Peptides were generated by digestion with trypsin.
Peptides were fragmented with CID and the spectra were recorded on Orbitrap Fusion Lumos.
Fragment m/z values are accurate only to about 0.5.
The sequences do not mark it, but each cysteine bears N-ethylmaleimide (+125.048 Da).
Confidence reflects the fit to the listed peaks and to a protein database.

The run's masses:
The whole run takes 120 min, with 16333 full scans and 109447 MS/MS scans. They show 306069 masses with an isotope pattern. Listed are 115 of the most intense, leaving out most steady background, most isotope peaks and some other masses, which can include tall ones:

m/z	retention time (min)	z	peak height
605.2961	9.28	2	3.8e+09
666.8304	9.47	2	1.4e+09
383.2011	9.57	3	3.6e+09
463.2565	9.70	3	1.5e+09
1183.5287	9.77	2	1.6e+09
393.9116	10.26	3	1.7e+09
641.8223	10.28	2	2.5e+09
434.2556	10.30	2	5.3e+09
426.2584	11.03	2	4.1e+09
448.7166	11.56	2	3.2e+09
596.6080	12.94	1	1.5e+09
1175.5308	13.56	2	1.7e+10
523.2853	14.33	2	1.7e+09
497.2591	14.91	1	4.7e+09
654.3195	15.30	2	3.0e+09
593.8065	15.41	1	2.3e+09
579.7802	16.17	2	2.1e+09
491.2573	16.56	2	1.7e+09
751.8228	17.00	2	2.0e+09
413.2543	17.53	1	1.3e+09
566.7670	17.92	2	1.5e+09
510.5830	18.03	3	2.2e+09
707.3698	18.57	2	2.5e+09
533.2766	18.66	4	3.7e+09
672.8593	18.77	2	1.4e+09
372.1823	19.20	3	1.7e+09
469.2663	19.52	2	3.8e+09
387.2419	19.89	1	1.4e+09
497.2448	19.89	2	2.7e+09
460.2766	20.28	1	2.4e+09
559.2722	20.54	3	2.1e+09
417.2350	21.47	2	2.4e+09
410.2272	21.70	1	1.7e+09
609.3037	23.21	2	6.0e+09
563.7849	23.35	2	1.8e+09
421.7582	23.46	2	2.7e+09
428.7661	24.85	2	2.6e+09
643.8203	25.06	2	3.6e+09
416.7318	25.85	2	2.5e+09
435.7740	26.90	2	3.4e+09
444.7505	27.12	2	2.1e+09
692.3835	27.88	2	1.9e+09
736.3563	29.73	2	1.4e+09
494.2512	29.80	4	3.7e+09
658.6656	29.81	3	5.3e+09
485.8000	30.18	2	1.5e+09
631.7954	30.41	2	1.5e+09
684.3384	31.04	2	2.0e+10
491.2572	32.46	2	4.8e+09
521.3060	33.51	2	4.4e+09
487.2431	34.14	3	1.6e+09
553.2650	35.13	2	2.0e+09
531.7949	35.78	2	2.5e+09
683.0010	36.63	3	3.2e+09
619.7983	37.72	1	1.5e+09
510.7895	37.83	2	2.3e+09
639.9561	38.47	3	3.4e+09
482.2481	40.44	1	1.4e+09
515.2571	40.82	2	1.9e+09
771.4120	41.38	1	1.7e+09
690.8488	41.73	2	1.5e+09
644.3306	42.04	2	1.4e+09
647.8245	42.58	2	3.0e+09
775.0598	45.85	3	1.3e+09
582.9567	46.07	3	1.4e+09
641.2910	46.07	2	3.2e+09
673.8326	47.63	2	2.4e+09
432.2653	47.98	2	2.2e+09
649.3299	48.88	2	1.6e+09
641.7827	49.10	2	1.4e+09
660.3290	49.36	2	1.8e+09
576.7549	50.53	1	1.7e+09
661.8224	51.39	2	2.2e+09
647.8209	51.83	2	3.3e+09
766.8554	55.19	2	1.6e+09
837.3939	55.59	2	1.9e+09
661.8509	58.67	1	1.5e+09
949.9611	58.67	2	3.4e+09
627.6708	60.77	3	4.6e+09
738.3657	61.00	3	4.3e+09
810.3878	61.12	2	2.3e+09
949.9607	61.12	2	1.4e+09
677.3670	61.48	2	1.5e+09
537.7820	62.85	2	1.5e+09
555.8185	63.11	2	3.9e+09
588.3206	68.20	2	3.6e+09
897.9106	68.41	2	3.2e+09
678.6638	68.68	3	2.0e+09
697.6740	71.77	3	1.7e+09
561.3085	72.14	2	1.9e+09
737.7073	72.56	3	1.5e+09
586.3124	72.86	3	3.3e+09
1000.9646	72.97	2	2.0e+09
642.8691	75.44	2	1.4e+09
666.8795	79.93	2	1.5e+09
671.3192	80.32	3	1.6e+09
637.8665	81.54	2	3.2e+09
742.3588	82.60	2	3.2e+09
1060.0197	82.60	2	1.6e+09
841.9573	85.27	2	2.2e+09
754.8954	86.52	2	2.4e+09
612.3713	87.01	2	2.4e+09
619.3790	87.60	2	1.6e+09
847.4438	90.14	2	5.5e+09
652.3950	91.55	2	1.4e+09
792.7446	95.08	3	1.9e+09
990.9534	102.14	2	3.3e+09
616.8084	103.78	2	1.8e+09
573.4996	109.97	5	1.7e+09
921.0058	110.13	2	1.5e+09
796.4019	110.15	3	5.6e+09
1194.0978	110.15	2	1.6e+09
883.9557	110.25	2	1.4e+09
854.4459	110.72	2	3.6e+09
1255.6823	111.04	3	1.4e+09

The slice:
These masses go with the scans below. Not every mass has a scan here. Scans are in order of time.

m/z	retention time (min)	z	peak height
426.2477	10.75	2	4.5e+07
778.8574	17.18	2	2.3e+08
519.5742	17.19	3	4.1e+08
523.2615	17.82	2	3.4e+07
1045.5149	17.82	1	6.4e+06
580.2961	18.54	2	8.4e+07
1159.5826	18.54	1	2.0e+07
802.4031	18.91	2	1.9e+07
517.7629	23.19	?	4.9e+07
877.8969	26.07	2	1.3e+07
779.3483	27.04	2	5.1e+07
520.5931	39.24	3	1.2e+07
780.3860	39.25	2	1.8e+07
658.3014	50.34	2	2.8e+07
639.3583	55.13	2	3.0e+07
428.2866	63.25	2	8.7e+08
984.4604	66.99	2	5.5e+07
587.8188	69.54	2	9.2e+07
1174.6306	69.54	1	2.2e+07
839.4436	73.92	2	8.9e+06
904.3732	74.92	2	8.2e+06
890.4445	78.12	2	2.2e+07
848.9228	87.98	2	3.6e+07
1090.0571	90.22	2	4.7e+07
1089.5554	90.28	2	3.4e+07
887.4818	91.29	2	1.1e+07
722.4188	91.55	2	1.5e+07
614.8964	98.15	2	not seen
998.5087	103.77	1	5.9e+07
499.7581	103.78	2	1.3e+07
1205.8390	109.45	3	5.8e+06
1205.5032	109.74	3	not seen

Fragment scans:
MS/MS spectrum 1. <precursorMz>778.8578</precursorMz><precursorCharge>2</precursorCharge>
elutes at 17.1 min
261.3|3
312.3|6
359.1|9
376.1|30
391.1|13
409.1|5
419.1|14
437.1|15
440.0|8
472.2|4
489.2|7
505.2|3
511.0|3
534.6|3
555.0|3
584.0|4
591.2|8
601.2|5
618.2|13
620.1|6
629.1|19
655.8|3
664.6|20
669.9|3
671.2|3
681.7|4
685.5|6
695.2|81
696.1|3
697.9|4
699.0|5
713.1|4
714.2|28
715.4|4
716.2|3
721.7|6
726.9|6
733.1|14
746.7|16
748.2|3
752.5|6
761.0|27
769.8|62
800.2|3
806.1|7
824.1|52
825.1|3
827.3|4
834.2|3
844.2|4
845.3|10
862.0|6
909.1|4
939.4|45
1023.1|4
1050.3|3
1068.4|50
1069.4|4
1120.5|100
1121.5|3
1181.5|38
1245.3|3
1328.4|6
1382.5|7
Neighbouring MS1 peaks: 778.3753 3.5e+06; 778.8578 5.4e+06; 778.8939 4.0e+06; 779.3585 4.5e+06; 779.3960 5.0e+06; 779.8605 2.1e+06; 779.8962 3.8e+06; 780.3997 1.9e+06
Leading candidate: NNFLEDEPSAQHR
Confidence: 99%
Fragment matches: 695.2 -> y6, 769.8 -> parent-18^2, 1068.4 -> y9, 939.4 -> y8, 1181.5 -> y10, 376.1 -> b3, 664.6 -> y11^2, 733.1 -> b6, 618.2 -> b5, 845.3 -> b7-17, 359.1 -> b3-17, 591.2 -> y10^2, 440.0 -> y3, 489.2 -> b4, 1382.5 -> b12, 721.7 -> y12^2, 601.2 -> b5-17, 1069.4 -> y9 13C, 472.2 -> b4-17, 534.6 -> y9^2, 1050.3 -> y9-18, 696.1 -> y6 13C

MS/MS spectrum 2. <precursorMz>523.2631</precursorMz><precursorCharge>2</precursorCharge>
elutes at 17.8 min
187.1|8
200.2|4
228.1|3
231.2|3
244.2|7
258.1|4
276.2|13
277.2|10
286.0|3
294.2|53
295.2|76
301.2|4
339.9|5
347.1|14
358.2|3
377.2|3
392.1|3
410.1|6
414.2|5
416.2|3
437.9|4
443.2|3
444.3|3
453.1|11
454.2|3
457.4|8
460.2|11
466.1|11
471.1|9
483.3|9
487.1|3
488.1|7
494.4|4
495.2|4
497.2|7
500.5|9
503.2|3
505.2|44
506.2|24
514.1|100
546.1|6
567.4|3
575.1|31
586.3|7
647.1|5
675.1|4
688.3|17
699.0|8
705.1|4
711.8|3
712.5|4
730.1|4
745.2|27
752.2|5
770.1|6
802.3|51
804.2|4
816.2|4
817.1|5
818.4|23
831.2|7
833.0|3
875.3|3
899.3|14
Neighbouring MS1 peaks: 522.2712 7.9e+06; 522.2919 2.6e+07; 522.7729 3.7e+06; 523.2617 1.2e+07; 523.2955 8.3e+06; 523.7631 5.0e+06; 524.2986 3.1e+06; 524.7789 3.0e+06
Leading candidate: GGEGGLDLAEK
Confidence: 99%
Fragment matches: 514.1 -> parent-18^2, 802.3 -> y8, 575.1 -> y5, 745.2 -> y7, 688.3 -> y6, 899.3 -> b10, 347.1 -> y3, 276.2 -> y2, 460.2 -> y4, 466.1 -> y9^2, 453.1 -> b6-18, 471.1 -> b6, 244.2 -> b3, 586.3 -> b7, 770.1 -> b9, 752.2 -> b9-18, 301.2 -> b4, 258.1 -> y2-18, 454.2 -> b6-18 13C

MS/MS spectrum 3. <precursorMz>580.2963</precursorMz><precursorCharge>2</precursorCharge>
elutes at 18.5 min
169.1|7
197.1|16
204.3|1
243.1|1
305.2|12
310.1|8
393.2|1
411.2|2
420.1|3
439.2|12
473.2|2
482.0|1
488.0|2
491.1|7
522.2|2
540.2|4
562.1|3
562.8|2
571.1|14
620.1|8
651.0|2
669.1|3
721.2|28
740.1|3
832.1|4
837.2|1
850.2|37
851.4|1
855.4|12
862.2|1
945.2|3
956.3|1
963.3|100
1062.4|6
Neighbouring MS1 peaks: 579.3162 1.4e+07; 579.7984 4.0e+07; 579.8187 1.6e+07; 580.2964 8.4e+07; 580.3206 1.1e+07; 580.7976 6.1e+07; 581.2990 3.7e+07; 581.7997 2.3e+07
Leading candidate: PVIETEADTGK
Confidence: 99%
Fragment matches: 963.3 -> y9, 850.2 -> y8, 721.2 -> y7, 197.1 -> b2, 571.1 -> parent-18^2, 855.4 -> b8, 439.2 -> b4, 305.2 -> y3, 310.1 -> b3, 620.1 -> y6, 491.1 -> y5, 169.1 -> a2, 1062.4 -> y10, 832.1 -> y8-18, 540.2 -> b5, 669.1 -> b6, 420.1 -> y4, 945.2 -> y9-18, 522.2 -> b5-18, 851.4 -> y8 13C

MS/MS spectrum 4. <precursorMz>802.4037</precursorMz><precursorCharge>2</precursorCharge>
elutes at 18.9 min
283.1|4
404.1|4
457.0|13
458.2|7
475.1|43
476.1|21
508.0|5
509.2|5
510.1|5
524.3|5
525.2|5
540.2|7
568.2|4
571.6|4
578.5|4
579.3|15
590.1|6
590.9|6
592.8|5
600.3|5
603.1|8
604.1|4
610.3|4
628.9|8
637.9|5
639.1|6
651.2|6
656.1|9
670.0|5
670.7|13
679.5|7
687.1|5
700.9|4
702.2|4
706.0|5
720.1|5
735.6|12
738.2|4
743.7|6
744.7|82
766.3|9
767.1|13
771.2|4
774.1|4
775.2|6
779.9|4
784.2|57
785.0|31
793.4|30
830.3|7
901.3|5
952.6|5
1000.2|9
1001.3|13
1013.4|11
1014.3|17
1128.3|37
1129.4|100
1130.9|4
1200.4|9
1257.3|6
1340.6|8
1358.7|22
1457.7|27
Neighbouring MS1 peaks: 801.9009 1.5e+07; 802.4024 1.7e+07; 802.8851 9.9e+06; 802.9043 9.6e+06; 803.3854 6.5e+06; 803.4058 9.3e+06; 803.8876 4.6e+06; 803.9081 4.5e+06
Leading candidate: DTTERPEALDAGTVK selected as M+1
Confidence: 99%
Fragment matches: 744.7 -> y14^2, 475.1 -> y5, 1128.3 -> b10, 579.3 -> y11^2, 457.0 -> y5-18, 1013.4 -> b9, 1000.2 -> y10, 603.1 -> b5, 628.9 -> b12^2, 1340.6 -> b13-17, 590.1 -> y6, 404.1 -> y4

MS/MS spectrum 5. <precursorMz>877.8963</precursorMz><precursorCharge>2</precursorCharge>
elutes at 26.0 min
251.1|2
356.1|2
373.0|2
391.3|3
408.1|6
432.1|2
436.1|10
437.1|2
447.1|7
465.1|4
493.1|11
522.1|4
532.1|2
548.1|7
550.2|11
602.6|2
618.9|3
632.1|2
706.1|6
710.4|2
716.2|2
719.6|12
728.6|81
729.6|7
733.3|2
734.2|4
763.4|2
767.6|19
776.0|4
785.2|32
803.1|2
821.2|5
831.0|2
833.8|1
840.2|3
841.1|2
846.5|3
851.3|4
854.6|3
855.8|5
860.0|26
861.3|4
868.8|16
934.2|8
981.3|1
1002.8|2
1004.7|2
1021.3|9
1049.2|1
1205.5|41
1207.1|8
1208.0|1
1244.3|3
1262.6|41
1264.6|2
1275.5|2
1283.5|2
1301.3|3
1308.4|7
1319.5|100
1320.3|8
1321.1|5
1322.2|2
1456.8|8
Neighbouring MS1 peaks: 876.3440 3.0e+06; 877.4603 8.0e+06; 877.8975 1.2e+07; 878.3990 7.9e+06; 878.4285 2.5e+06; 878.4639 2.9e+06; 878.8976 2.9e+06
Leading candidate: GQLHGGPSSCSATGTNR
Confidence: 99%
Fragment matches: 1319.5 -> y13, 728.6 -> y14^2, 1205.5 -> y11, 1262.6 -> y12, 785.2 -> y15^2, 868.8 -> parent-18^2, 719.6 -> y14-18^2, 493.1 -> b5, 550.2 -> b6, 436.1 -> b4, 1021.3 -> y9, 934.2 -> y8, 447.1 -> y4, 1308.4 -> b13, 548.1 -> y5, 408.1 -> a4, 821.2 -> b9, 465.1 -> a5, 734.2 -> b8, 522.1 -> a6, 840.2 -> y16-18^2, 1244.3 -> y12-18, 1301.3 -> y13-18, 716.2 -> b8-18, 437.1 -> b4 13C, 532.1 -> b6-18

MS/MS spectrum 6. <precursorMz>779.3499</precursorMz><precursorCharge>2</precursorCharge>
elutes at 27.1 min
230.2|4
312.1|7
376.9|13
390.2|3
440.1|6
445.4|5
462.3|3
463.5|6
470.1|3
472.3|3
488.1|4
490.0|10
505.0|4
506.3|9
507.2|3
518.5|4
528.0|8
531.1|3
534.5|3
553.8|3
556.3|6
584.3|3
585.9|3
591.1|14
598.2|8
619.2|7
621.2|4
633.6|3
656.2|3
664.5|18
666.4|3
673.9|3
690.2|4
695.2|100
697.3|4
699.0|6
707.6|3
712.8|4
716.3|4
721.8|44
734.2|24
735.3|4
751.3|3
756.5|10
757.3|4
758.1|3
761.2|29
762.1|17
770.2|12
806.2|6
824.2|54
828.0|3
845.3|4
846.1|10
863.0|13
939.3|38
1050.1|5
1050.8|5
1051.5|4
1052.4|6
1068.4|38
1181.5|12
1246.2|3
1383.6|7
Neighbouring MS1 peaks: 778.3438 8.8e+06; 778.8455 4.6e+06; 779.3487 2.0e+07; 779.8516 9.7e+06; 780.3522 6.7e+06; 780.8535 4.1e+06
Against scan 1, this peptide measures about 0.98 Da heavier. Shared peaks include scan 1's y3, y6, y8, y9, y10, y11^2 and y12^2.
Leading candidate: N(+0.98)NFLEDEPSAQHR
Confidence: 95%
Fragment matches: 695.2 -> y6, 824.2 -> y7, 721.8 -> y12^2, 939.3 -> y8, 1068.4 -> y9, 734.2 -> b6, 664.5 -> y11^2, 591.1 -> a5 or y10^2, 863.0 -> b7, 376.9 -> b3, 770.2 -> parent-18^2, 1181.5 -> y10, 846.1 -> b7-17, 490.0 -> b4, 598.2 -> y5, 312.1 -> y2, 1383.6 -> b12, 619.2 -> b5, 440.1 -> y3, 806.2 -> y7-18, 845.3 -> b7-18, 735.3 -> b6 13C, 230.2 -> b2, 716.3 -> b6-18, 470.1 -> y8^2, 1246.2 -> b11

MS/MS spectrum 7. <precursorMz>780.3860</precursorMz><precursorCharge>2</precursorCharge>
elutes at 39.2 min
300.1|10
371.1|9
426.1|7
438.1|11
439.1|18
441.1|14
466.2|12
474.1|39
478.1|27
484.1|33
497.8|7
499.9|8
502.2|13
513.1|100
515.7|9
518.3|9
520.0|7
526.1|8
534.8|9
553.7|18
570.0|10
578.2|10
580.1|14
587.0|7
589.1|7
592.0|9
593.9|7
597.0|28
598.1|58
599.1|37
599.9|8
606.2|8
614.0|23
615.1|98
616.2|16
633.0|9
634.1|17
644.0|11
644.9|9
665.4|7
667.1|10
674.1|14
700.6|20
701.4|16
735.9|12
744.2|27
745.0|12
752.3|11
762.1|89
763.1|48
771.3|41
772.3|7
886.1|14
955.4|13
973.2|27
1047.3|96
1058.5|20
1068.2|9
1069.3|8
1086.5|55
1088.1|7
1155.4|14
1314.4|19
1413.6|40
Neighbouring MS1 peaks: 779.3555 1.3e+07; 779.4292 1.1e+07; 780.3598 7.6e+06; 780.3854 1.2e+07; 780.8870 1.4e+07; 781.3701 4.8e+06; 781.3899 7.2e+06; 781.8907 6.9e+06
Leading candidate: RIQDMGANSICVK
Confidence: 99%
Fragment matches: 513.1 -> b4, 1047.3 -> y9, 1086.5 -> b10, 771.3 -> parent-18^2, 1413.6 -> b12, 474.1 -> y3, 973.2 -> b9, 1314.4 -> b11, 674.1 -> y5, 955.4 -> b9-18, 644.0 -> b5, 587.0 -> y4

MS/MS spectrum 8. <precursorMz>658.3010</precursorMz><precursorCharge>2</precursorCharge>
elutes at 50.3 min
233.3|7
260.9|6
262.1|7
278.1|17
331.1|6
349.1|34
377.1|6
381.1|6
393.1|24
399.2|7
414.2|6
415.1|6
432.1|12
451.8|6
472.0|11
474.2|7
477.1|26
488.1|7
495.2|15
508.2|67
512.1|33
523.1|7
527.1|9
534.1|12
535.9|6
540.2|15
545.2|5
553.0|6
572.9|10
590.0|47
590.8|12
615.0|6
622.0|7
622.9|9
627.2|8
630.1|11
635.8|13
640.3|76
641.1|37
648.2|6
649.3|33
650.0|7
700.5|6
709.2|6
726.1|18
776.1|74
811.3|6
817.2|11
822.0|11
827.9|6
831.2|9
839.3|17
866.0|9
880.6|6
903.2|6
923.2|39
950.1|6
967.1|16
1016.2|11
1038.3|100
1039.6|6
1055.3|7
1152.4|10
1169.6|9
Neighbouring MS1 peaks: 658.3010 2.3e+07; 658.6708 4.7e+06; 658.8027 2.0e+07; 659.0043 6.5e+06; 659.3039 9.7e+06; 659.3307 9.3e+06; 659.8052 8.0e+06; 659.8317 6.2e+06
Leading candidate: YNDFWLQSDK
Confidence: 99%
Fragment matches: 1038.3 -> y8, 776.1 -> y6, 590.0 -> y5, 923.2 -> y7, 349.1 -> y3, 512.1 -> a4, 649.3 -> parent-18^2, 477.1 -> y4, 393.1 -> b3, 726.1 -> b5, 278.1 -> b2, 839.3 -> b6, 967.1 -> b7, 540.2 -> b4, 1152.4 -> y9, 262.1 -> y2, 523.1 -> b4-17, 260.9 -> b2-17, 709.2 -> b5-17, 811.3 -> a6, 331.1 -> y3-18

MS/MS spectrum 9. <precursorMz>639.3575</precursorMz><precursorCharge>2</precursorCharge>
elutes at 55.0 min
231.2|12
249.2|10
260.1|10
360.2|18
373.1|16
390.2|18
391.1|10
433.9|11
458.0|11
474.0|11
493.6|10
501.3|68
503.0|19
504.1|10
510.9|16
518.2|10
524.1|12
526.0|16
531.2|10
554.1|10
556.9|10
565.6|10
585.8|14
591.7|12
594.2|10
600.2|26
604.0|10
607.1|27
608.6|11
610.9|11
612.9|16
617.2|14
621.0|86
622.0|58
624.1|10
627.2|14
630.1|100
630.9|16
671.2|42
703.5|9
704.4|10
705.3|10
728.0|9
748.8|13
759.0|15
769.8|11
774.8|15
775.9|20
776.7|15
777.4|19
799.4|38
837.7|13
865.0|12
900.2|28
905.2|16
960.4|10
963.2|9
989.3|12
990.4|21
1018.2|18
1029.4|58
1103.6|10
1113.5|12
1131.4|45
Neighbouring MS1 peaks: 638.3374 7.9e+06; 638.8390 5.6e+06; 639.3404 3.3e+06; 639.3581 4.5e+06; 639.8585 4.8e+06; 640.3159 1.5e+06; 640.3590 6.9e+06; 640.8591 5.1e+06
Leading candidate: FTETQAVQILK
Confidence: 99%
Fragment matches: 630.1 -> parent-18^2, 501.3 -> y4, 1029.4 -> y9, 1131.4 -> b10, 671.2 -> y6, 799.4 -> y7, 900.2 -> y8, 607.1 -> b5, 600.2 -> y5, 1018.2 -> b9, 905.2 -> b8, 373.1 -> y3, 1113.5 -> b10-18 or y10-17, 260.1 -> y2, 249.2 -> b2

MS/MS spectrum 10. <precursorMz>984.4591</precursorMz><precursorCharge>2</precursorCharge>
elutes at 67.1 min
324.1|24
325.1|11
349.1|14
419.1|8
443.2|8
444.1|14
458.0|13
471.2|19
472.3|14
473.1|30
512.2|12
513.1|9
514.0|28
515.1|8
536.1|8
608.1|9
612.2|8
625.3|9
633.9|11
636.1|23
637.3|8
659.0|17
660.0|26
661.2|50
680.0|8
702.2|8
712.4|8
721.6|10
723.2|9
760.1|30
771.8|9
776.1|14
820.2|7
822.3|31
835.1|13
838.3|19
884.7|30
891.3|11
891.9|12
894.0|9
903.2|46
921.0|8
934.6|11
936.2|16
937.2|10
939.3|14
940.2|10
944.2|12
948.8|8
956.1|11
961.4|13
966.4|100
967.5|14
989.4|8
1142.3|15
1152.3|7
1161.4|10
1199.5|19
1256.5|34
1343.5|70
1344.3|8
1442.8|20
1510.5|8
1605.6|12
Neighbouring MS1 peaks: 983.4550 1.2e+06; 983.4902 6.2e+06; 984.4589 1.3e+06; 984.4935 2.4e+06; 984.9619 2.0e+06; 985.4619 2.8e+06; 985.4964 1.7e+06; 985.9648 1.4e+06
Leading candidate: AQYYVSGGYYNEDGILR
Confidence: 99%
Fragment matches: 1343.5 -> y12, 1256.5 -> y11, 884.7 -> y15^2, 1199.5 -> y10, 1142.3 -> y9, 961.4 -> y8-18, 1605.6 -> y14, 608.1 -> b5-17, 625.3 -> b5, 702.2 -> y6, 1344.3 -> y12 13C, 989.4 -> b9, 1510.5 -> b13, 948.8 -> y16^2, 1152.3 -> b10

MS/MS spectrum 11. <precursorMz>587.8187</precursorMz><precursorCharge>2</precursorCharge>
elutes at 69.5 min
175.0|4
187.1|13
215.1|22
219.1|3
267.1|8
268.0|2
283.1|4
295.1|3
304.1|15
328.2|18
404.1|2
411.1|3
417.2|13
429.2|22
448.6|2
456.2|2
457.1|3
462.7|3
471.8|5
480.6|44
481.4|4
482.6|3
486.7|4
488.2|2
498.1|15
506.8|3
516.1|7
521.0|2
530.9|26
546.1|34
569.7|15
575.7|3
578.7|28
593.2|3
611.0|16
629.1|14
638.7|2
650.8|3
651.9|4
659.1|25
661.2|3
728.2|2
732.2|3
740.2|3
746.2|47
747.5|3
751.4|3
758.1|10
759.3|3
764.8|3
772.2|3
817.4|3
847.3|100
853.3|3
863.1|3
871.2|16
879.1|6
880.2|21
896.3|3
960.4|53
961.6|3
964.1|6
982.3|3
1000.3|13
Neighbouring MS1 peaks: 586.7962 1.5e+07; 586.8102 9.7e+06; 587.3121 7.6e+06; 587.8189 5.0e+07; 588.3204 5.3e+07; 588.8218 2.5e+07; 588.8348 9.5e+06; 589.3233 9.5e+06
Leading candidate: DVITSLELER
Confidence: 99%
Fragment matches: 847.3 -> y7, 960.4 -> y8, 746.2 -> y6, 480.6 -> y8^2, 546.1 -> y4, 578.7 -> parent-18^2, 659.1 -> y5, 429.2 -> b4, 215.1 -> b2, 328.2 -> b3, 871.2 -> b8, 611.0 -> b6-18, 498.1 -> b5-18, 304.1 -> y2, 629.1 -> b6, 417.2 -> y3, 1000.3 -> b9, 187.1 -> a2, 758.1 -> b7, 516.1 -> b5, 175.0 -> y1, 853.3 -> b8-18, 411.1 -> b4-18, 740.2 -> b7-18, 982.3 -> b9-18, 759.3 -> b7 13C, 961.6 -> y8 13C, 728.2 -> y6-18

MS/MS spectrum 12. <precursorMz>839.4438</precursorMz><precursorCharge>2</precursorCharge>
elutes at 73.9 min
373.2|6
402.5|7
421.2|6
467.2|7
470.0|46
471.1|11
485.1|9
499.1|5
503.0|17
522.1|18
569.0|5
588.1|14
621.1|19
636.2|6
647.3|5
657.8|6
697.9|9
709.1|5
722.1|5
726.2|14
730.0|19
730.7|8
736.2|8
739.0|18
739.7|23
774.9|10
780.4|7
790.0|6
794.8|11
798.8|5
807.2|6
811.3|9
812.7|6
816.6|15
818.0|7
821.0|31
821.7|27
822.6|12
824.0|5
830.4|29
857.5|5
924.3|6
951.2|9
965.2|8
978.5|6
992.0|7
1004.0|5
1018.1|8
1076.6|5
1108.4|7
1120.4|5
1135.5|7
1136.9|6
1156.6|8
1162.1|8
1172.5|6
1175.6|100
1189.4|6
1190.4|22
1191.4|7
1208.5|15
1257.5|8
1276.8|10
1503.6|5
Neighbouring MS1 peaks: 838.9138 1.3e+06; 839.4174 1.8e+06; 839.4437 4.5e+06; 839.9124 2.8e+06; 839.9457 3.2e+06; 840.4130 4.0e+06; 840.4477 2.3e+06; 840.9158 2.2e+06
Leading candidate: SLSNTPLQTDVTFVR
Confidence: 99%
Fragment matches: 1175.6 -> y10, 830.4 -> parent-18^2, 739.7 -> y13^2, 621.1 -> y5, 522.1 -> y4, 503.0 -> b5, 588.1 -> y10^2, 485.1 -> b5-18, 736.2 -> y6, 1257.5 -> b12, 965.2 -> y8, 924.3 -> b9-18, 421.2 -> y3, 1503.6 -> b14

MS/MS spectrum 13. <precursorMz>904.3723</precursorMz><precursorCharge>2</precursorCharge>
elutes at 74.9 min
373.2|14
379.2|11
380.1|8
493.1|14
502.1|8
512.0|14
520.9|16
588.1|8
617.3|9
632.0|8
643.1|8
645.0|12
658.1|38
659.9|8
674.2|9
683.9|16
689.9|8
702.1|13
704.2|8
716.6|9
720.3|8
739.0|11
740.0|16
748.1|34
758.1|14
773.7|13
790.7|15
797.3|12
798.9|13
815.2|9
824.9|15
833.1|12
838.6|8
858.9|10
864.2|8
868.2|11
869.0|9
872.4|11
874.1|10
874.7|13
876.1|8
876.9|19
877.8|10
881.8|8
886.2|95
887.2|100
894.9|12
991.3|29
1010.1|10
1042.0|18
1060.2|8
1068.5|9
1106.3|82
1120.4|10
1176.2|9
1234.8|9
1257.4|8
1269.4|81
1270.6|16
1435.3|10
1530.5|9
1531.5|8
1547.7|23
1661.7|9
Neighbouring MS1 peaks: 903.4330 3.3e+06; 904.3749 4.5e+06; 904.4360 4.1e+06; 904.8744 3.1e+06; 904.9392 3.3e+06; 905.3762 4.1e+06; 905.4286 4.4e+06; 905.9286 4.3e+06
Leading candidate: EMDYYDNEDMEILK
Confidence: 99%
Fragment matches: 1106.3 -> y9, 1269.4 -> y10, 748.1 -> y6, 991.3 -> y8, 1270.6 -> y10 13C, 373.2 -> y3, 702.1 -> b5, 1435.3 -> b11, 1530.5 -> y12-17 or b12-18, 1060.2 -> b8, 502.1 -> y4, 588.1 -> b9^2

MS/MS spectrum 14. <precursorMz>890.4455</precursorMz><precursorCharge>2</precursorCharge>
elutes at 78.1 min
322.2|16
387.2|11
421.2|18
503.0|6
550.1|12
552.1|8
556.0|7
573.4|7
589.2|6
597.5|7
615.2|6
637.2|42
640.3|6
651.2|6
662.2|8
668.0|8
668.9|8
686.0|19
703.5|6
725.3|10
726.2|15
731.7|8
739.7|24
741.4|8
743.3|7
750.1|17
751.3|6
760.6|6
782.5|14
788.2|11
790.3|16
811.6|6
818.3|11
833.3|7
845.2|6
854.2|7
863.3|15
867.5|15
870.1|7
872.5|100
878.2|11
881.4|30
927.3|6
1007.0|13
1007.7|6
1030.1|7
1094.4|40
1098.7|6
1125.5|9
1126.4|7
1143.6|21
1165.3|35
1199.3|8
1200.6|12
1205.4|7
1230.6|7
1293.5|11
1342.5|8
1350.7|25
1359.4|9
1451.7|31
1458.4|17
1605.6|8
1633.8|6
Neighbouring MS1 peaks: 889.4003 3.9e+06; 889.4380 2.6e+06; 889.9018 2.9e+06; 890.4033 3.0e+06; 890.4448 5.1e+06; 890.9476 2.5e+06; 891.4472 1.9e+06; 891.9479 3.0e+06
Leading candidate: NTITGQASEQLSEVFR
Confidence: 99%
Fragment matches: 637.2 -> y5, 1094.4 -> y9, 1165.3 -> y10, 1451.7 -> y13, 881.4 -> parent-18^2, 1350.7 -> y12, 1143.6 -> b11, 686.0 -> b7, 421.2 -> y3, 750.1 -> y6, 1458.4 -> b14, 322.2 -> y2, 726.2 -> y13^2, 550.1 -> y4, 1293.5 -> y11, 878.2 -> y7, 1125.5 -> b11-18, 1359.4 -> b13, 1342.5 -> b13-17, 1605.6 -> b15, 833.3 -> y15^2, 1230.6 -> b12, 615.2 -> b6, 751.3 -> y6 13C

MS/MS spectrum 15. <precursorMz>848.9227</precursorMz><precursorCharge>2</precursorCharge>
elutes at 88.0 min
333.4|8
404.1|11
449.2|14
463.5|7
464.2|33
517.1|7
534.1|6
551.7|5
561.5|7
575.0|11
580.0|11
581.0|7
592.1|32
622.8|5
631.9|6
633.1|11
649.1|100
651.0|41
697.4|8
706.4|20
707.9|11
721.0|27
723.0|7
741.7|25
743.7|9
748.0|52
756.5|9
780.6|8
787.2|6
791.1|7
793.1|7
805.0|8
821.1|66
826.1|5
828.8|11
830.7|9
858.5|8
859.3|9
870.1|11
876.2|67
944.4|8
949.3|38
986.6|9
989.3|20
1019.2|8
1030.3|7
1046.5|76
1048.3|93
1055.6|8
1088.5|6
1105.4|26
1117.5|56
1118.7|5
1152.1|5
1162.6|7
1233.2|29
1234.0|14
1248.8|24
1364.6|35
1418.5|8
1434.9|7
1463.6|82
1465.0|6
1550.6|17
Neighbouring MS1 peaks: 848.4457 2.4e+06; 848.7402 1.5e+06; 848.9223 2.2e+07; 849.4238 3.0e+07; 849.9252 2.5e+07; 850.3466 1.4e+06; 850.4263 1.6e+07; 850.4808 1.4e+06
Leading candidate: unassigned

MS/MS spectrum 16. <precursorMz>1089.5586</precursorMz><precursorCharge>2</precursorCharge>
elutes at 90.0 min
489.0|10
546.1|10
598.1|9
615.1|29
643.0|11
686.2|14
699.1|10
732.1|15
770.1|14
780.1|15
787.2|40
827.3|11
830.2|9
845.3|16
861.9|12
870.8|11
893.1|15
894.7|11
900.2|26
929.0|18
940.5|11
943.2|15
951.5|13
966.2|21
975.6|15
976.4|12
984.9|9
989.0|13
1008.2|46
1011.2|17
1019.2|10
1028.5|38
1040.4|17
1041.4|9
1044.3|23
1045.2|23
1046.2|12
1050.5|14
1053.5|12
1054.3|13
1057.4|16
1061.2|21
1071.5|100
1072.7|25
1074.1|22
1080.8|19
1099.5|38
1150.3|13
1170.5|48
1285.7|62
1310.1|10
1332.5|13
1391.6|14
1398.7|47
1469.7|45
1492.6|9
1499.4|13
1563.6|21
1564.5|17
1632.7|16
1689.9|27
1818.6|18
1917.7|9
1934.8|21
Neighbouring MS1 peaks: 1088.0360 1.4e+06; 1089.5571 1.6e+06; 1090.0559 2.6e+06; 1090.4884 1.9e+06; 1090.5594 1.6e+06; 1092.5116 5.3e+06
Leading candidate: YPVEGYALDAAQLTASGVQPK
Confidence: 99%
Fragment matches: 1285.7 -> y13, 1170.5 -> y12, 1398.7 -> y14, 1008.2 -> b9, 1469.7 -> y15, 787.2 -> y8, 1099.5 -> y11, 1028.5 -> y10, 615.1 -> y6, 1689.9 -> y17, 900.2 -> y9, 1934.8 -> b19, 1563.6 -> b15, 1061.2 -> b10-18, 1818.6 -> y18, 1564.5 -> b15 13C, 1632.7 -> y16, 845.3 -> y17^2, 780.1 -> b7, 893.1 -> b8, 770.1 -> y8-17, 1391.6 -> b13, 686.2 -> y7, 1150.3 -> b11, 489.0 -> b4, 546.1 -> b5, 598.1 -> y6-17, 1492.6 -> b14, 1917.7 -> y19 or b19-17

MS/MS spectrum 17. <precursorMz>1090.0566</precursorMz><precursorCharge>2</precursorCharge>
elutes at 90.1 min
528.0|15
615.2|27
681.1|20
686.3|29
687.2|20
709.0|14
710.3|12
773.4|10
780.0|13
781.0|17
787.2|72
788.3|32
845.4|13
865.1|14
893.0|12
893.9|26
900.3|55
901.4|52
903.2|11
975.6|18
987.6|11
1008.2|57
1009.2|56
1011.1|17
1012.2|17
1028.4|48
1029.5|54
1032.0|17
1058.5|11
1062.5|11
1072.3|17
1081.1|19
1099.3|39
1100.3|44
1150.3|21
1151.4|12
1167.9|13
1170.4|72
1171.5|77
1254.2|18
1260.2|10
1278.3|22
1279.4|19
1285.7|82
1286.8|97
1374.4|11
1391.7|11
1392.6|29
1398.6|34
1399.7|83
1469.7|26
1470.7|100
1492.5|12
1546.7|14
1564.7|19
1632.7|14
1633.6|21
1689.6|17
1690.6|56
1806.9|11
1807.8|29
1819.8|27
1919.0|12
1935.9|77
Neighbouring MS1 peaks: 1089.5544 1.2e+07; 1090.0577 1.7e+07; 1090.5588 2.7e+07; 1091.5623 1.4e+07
Against scan 16, this peptide measures about 1.00 Da heavier. Shared peaks include scan 16's b7, b9, b11, y6, y7, y8 and y9.
Leading candidate: YPVEGYALDAAQ(+0.98)LTASGVQPK
Confidence: 65%
Alternative assignments: YPVEGYALDAAQLTASGVQPK selected as M+1 (confidence 25%)
Fragment matches (top candidate): 1470.7 -> y15, 1286.8 -> y13, 1399.7 -> y14, 1935.9 -> b19, 1171.5 -> y12, 787.2 -> y8, 1008.2 -> b9, 1690.6 -> y17, 900.3 -> y9, 1029.5 -> y10, 1100.3 -> y11, 788.3 -> y8 13C, 1392.6 -> b13, 686.3 -> y7, 1807.8 -> b18, 1819.8 -> y18, 615.2 -> y6, 1150.3 -> b11, 1633.6 -> y16 or b16-18, 681.1 -> a6, 1564.7 -> b15, 1081.1 -> parent-18^2, 528.0 -> b5-18 or y5, 1546.7 -> b15-18, 709.0 -> b6, 780.0 -> b7, 1919.0 -> y19, 1151.4 -> b11 13C, 1374.4 -> b13-18

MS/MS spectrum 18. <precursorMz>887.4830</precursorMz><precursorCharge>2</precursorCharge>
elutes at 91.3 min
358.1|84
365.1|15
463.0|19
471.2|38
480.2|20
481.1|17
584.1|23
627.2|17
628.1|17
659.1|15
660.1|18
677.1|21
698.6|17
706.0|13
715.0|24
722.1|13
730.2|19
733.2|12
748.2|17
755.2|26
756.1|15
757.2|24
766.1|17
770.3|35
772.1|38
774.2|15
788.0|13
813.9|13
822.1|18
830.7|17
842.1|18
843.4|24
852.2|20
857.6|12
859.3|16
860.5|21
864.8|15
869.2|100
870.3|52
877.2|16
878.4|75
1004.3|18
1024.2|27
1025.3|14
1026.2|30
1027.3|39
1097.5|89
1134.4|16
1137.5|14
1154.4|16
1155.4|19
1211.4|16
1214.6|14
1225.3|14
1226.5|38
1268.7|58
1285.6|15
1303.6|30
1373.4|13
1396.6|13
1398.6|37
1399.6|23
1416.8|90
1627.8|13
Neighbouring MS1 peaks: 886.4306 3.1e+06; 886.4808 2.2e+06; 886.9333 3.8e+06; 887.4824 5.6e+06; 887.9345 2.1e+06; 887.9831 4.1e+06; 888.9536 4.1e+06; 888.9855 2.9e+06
Leading candidate: YTIQGNPMVSVIIPNK
Confidence: 99%
Fragment matches: 869.2 -> y8, 1416.8 -> b13, 1097.5 -> y10, 358.1 -> y3, 878.4 -> parent-18^2, 1268.7 -> y12, 870.3 -> y8 13C, 471.2 -> y4, 1398.6 -> b13-18, 770.3 -> y7, 1303.6 -> b12, 755.2 -> y14^2, 757.2 -> b7-17, 584.1 -> y5, 677.1 -> b6, 660.1 -> b6-17, 1004.3 -> b9, 1211.4 -> y11, 774.2 -> b7, 659.1 -> b6-18, 1285.6 -> b12-18, 1627.8 -> b15, 1396.6 -> y13

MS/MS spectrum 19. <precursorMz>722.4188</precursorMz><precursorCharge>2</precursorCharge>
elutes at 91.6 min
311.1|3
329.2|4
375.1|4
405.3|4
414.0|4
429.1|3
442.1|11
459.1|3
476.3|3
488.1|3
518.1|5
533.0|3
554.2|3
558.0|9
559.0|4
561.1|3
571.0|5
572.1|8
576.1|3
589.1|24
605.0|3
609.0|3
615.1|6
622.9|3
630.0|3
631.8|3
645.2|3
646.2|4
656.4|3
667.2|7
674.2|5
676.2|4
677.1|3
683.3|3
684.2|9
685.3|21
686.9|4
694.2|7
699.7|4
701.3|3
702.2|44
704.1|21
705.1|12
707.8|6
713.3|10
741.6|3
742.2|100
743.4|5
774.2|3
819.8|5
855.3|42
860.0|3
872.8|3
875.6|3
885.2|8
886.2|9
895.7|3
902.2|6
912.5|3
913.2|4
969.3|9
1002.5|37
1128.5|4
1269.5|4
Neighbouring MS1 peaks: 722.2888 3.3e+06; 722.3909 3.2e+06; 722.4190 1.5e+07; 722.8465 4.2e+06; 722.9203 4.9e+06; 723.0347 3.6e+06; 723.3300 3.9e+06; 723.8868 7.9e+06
Leading candidate: ITNLFLPSGGVGLR
Confidence: 99%
Fragment matches: 742.2 -> y8, 702.2 -> b6, 855.3 -> y9, 1002.5 -> y10, 589.1 -> b5, 685.3 -> b6-17, 442.1 -> b4, 713.3 -> parent-18^2, 886.2 -> b8, 684.2 -> b6-18, 558.0 -> y6 or y11^2, 572.1 -> b5-17, 674.2 -> a6, 571.0 -> b5-18, 414.0 -> a4, 1269.5 -> b13, 561.1 -> a5, 645.2 -> y7

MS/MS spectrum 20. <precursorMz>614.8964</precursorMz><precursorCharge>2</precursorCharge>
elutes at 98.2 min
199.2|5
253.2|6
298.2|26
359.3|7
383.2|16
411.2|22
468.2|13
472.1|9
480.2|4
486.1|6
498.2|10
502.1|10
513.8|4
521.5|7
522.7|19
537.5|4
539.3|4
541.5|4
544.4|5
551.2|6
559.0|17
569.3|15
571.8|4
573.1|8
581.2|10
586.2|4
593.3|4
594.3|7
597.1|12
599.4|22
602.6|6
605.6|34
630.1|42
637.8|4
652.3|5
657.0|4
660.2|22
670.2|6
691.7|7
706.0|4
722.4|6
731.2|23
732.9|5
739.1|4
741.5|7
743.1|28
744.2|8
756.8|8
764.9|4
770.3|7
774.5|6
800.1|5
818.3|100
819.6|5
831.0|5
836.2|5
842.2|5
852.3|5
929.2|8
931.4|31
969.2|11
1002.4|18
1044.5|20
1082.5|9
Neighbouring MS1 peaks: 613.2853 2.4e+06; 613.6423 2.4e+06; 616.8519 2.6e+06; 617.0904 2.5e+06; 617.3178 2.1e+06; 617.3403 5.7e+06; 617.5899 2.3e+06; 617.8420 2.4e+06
Leading candidate: LALISATSIVLK
Confidence: 99%
Fragment matches: 818.3 -> y8, 605.6 -> parent-18^2, 931.4 -> y9, 298.2 -> b3, 731.2 -> y7, 660.2 -> y6, 411.2 -> b4, 1044.5 -> y10, 522.7 -> y10^2, 383.2 -> a4, 569.3 -> b6, 969.2 -> b10, 498.2 -> b5, 472.1 -> y4, 1082.5 -> b11, 359.3 -> y3, 551.2 -> b6-18, 670.2 -> b7, 652.3 -> b7-18, 852.3 -> b9-18, 480.2 -> b5-18, 739.1 -> b8-18

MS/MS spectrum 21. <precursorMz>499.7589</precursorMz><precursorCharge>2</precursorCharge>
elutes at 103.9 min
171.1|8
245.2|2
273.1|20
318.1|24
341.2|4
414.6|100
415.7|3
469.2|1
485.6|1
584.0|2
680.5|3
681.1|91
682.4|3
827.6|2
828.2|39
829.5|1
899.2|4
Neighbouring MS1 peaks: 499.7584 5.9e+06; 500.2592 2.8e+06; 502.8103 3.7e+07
Leading candidate: VAFPDFFR
Confidence: 99%
Fragment matches: 414.6 -> y6^2, 681.1 -> y5, 828.2 -> y6, 318.1 -> b3, 171.1 -> b2, 341.2 -> y5^2, 899.2 -> y7, 584.0 -> y4, 469.2 -> y3

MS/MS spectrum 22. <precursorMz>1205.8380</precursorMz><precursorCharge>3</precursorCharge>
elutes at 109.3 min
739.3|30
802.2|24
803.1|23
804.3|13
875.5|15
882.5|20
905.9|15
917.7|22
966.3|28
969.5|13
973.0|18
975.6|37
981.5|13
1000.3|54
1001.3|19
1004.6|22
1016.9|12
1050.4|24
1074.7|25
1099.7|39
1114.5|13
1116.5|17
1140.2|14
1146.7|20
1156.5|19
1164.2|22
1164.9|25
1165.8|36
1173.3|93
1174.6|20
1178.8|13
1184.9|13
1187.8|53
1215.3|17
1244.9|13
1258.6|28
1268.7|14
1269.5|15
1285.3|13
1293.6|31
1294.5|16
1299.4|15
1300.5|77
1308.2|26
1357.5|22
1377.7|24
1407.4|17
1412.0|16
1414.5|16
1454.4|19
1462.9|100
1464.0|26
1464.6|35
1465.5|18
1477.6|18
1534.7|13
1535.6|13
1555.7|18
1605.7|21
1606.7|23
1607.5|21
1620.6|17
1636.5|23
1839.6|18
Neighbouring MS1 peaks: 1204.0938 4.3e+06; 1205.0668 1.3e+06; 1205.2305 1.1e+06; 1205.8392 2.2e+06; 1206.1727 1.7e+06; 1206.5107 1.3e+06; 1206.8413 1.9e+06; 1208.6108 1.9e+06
Leading candidate: CFCSPNNGLTCHEAGCPSGHVCEIQAGVR selected as M+1
Confidence: 75%
Alternative assignments: CFCSPNN(+0.98)GLTCHEAGCPSGHVCEIQAGVR (confidence 25%)
Fragment matches (top candidate): 1462.9 -> y25^2, 1300.5 -> y22^2, 1000.3 -> y8, 1099.7 -> y9, 975.6 -> y25^3, 1293.6 -> y11, 739.3 -> y13^2, 1258.6 -> b20^2, 1308.2 -> b21^2, 1164.9 -> y19^2, 1050.4 -> y18^2, 917.7 -> y16^2 or b14-18^2, 1004.6 -> y26^3, 1357.5 -> y23^2, 1001.3 -> y8 13C, 1477.6 -> y13 or b23-18^2, 1620.6 -> y27^2, 1215.3 -> y20^2, 1294.5 -> y11 13C, 1414.5 -> y24^2, 1269.5 -> b10-18

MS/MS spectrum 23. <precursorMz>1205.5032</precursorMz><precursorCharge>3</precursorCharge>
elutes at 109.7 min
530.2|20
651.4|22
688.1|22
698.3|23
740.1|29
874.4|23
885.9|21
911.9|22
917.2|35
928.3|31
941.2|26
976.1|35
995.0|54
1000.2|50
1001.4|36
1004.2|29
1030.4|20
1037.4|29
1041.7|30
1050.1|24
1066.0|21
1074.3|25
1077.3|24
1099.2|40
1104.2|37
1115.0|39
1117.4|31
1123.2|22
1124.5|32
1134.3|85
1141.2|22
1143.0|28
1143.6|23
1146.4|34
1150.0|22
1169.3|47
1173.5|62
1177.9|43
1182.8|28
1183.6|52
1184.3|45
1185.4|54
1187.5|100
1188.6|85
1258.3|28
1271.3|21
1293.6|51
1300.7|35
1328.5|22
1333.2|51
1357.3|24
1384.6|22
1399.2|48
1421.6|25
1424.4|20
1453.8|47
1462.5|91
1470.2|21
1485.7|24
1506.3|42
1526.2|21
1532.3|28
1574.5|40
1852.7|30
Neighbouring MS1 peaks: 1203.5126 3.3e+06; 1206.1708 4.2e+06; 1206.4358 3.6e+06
Leading candidate: CFCSPNNGLTCHEAGCPSGHVCEIQAGVR
Confidence: 90%
Fragment matches: 1462.5 -> y25^2, 1293.6 -> y11, 1000.2 -> y8, 1506.3 -> y26^2, 1099.2 -> y9, 917.2 -> y16^2, 1258.3 -> b20^2, 1357.3 -> y23^2, 1050.1 -> y18^2, 1271.3 -> y21^2, 530.2 -> y5

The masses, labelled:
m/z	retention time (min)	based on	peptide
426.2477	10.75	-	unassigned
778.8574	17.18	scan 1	NNFLEDEPSAQHR
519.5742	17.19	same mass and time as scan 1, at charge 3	NNFLEDEPSAQHR
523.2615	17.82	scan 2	GGEGGLDLAEK
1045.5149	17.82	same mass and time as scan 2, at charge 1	GGEGGLDLAEK
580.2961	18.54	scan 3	PVIETEADTGK
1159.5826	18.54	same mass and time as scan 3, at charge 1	PVIETEADTGK
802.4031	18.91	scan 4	DTTERPEALDAGTVK selected as M+1
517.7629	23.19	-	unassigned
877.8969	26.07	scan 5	GQLHGGPSSCSATGTNR
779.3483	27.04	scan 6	N(+0.98)NFLEDEPSAQHR
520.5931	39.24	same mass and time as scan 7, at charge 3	RIQDMGANSICVK
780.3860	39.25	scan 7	RIQDMGANSICVK
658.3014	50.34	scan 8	YNDFWLQSDK
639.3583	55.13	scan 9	FTETQAVQILK
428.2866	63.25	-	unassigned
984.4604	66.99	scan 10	AQYYVSGGYYNEDGILR
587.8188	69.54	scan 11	DVITSLELER
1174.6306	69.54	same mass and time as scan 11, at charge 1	DVITSLELER
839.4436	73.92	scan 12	SLSNTPLQTDVTFVR
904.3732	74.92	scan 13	EMDYYDNEDMEILK
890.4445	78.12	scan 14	NTITGQASEQLSEVFR
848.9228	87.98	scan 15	unassigned
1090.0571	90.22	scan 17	YPVEGYALDAAQ(+0.98)LTASGVQPK (uncertain)
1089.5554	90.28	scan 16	YPVEGYALDAAQLTASGVQPK
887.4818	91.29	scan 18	YTIQGNPMVSVIIPNK
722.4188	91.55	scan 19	ITNLFLPSGGVGLR
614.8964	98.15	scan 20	LALISATSIVLK
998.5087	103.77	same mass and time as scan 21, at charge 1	VAFPDFFR
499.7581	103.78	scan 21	VAFPDFFR
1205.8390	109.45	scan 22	CFCSPNNGLTCHEAGCPSGHVCEIQAGVR selected as M+1 (uncertain)
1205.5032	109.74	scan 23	CFCSPNNGLTCHEAGCPSGHVCEIQAGVR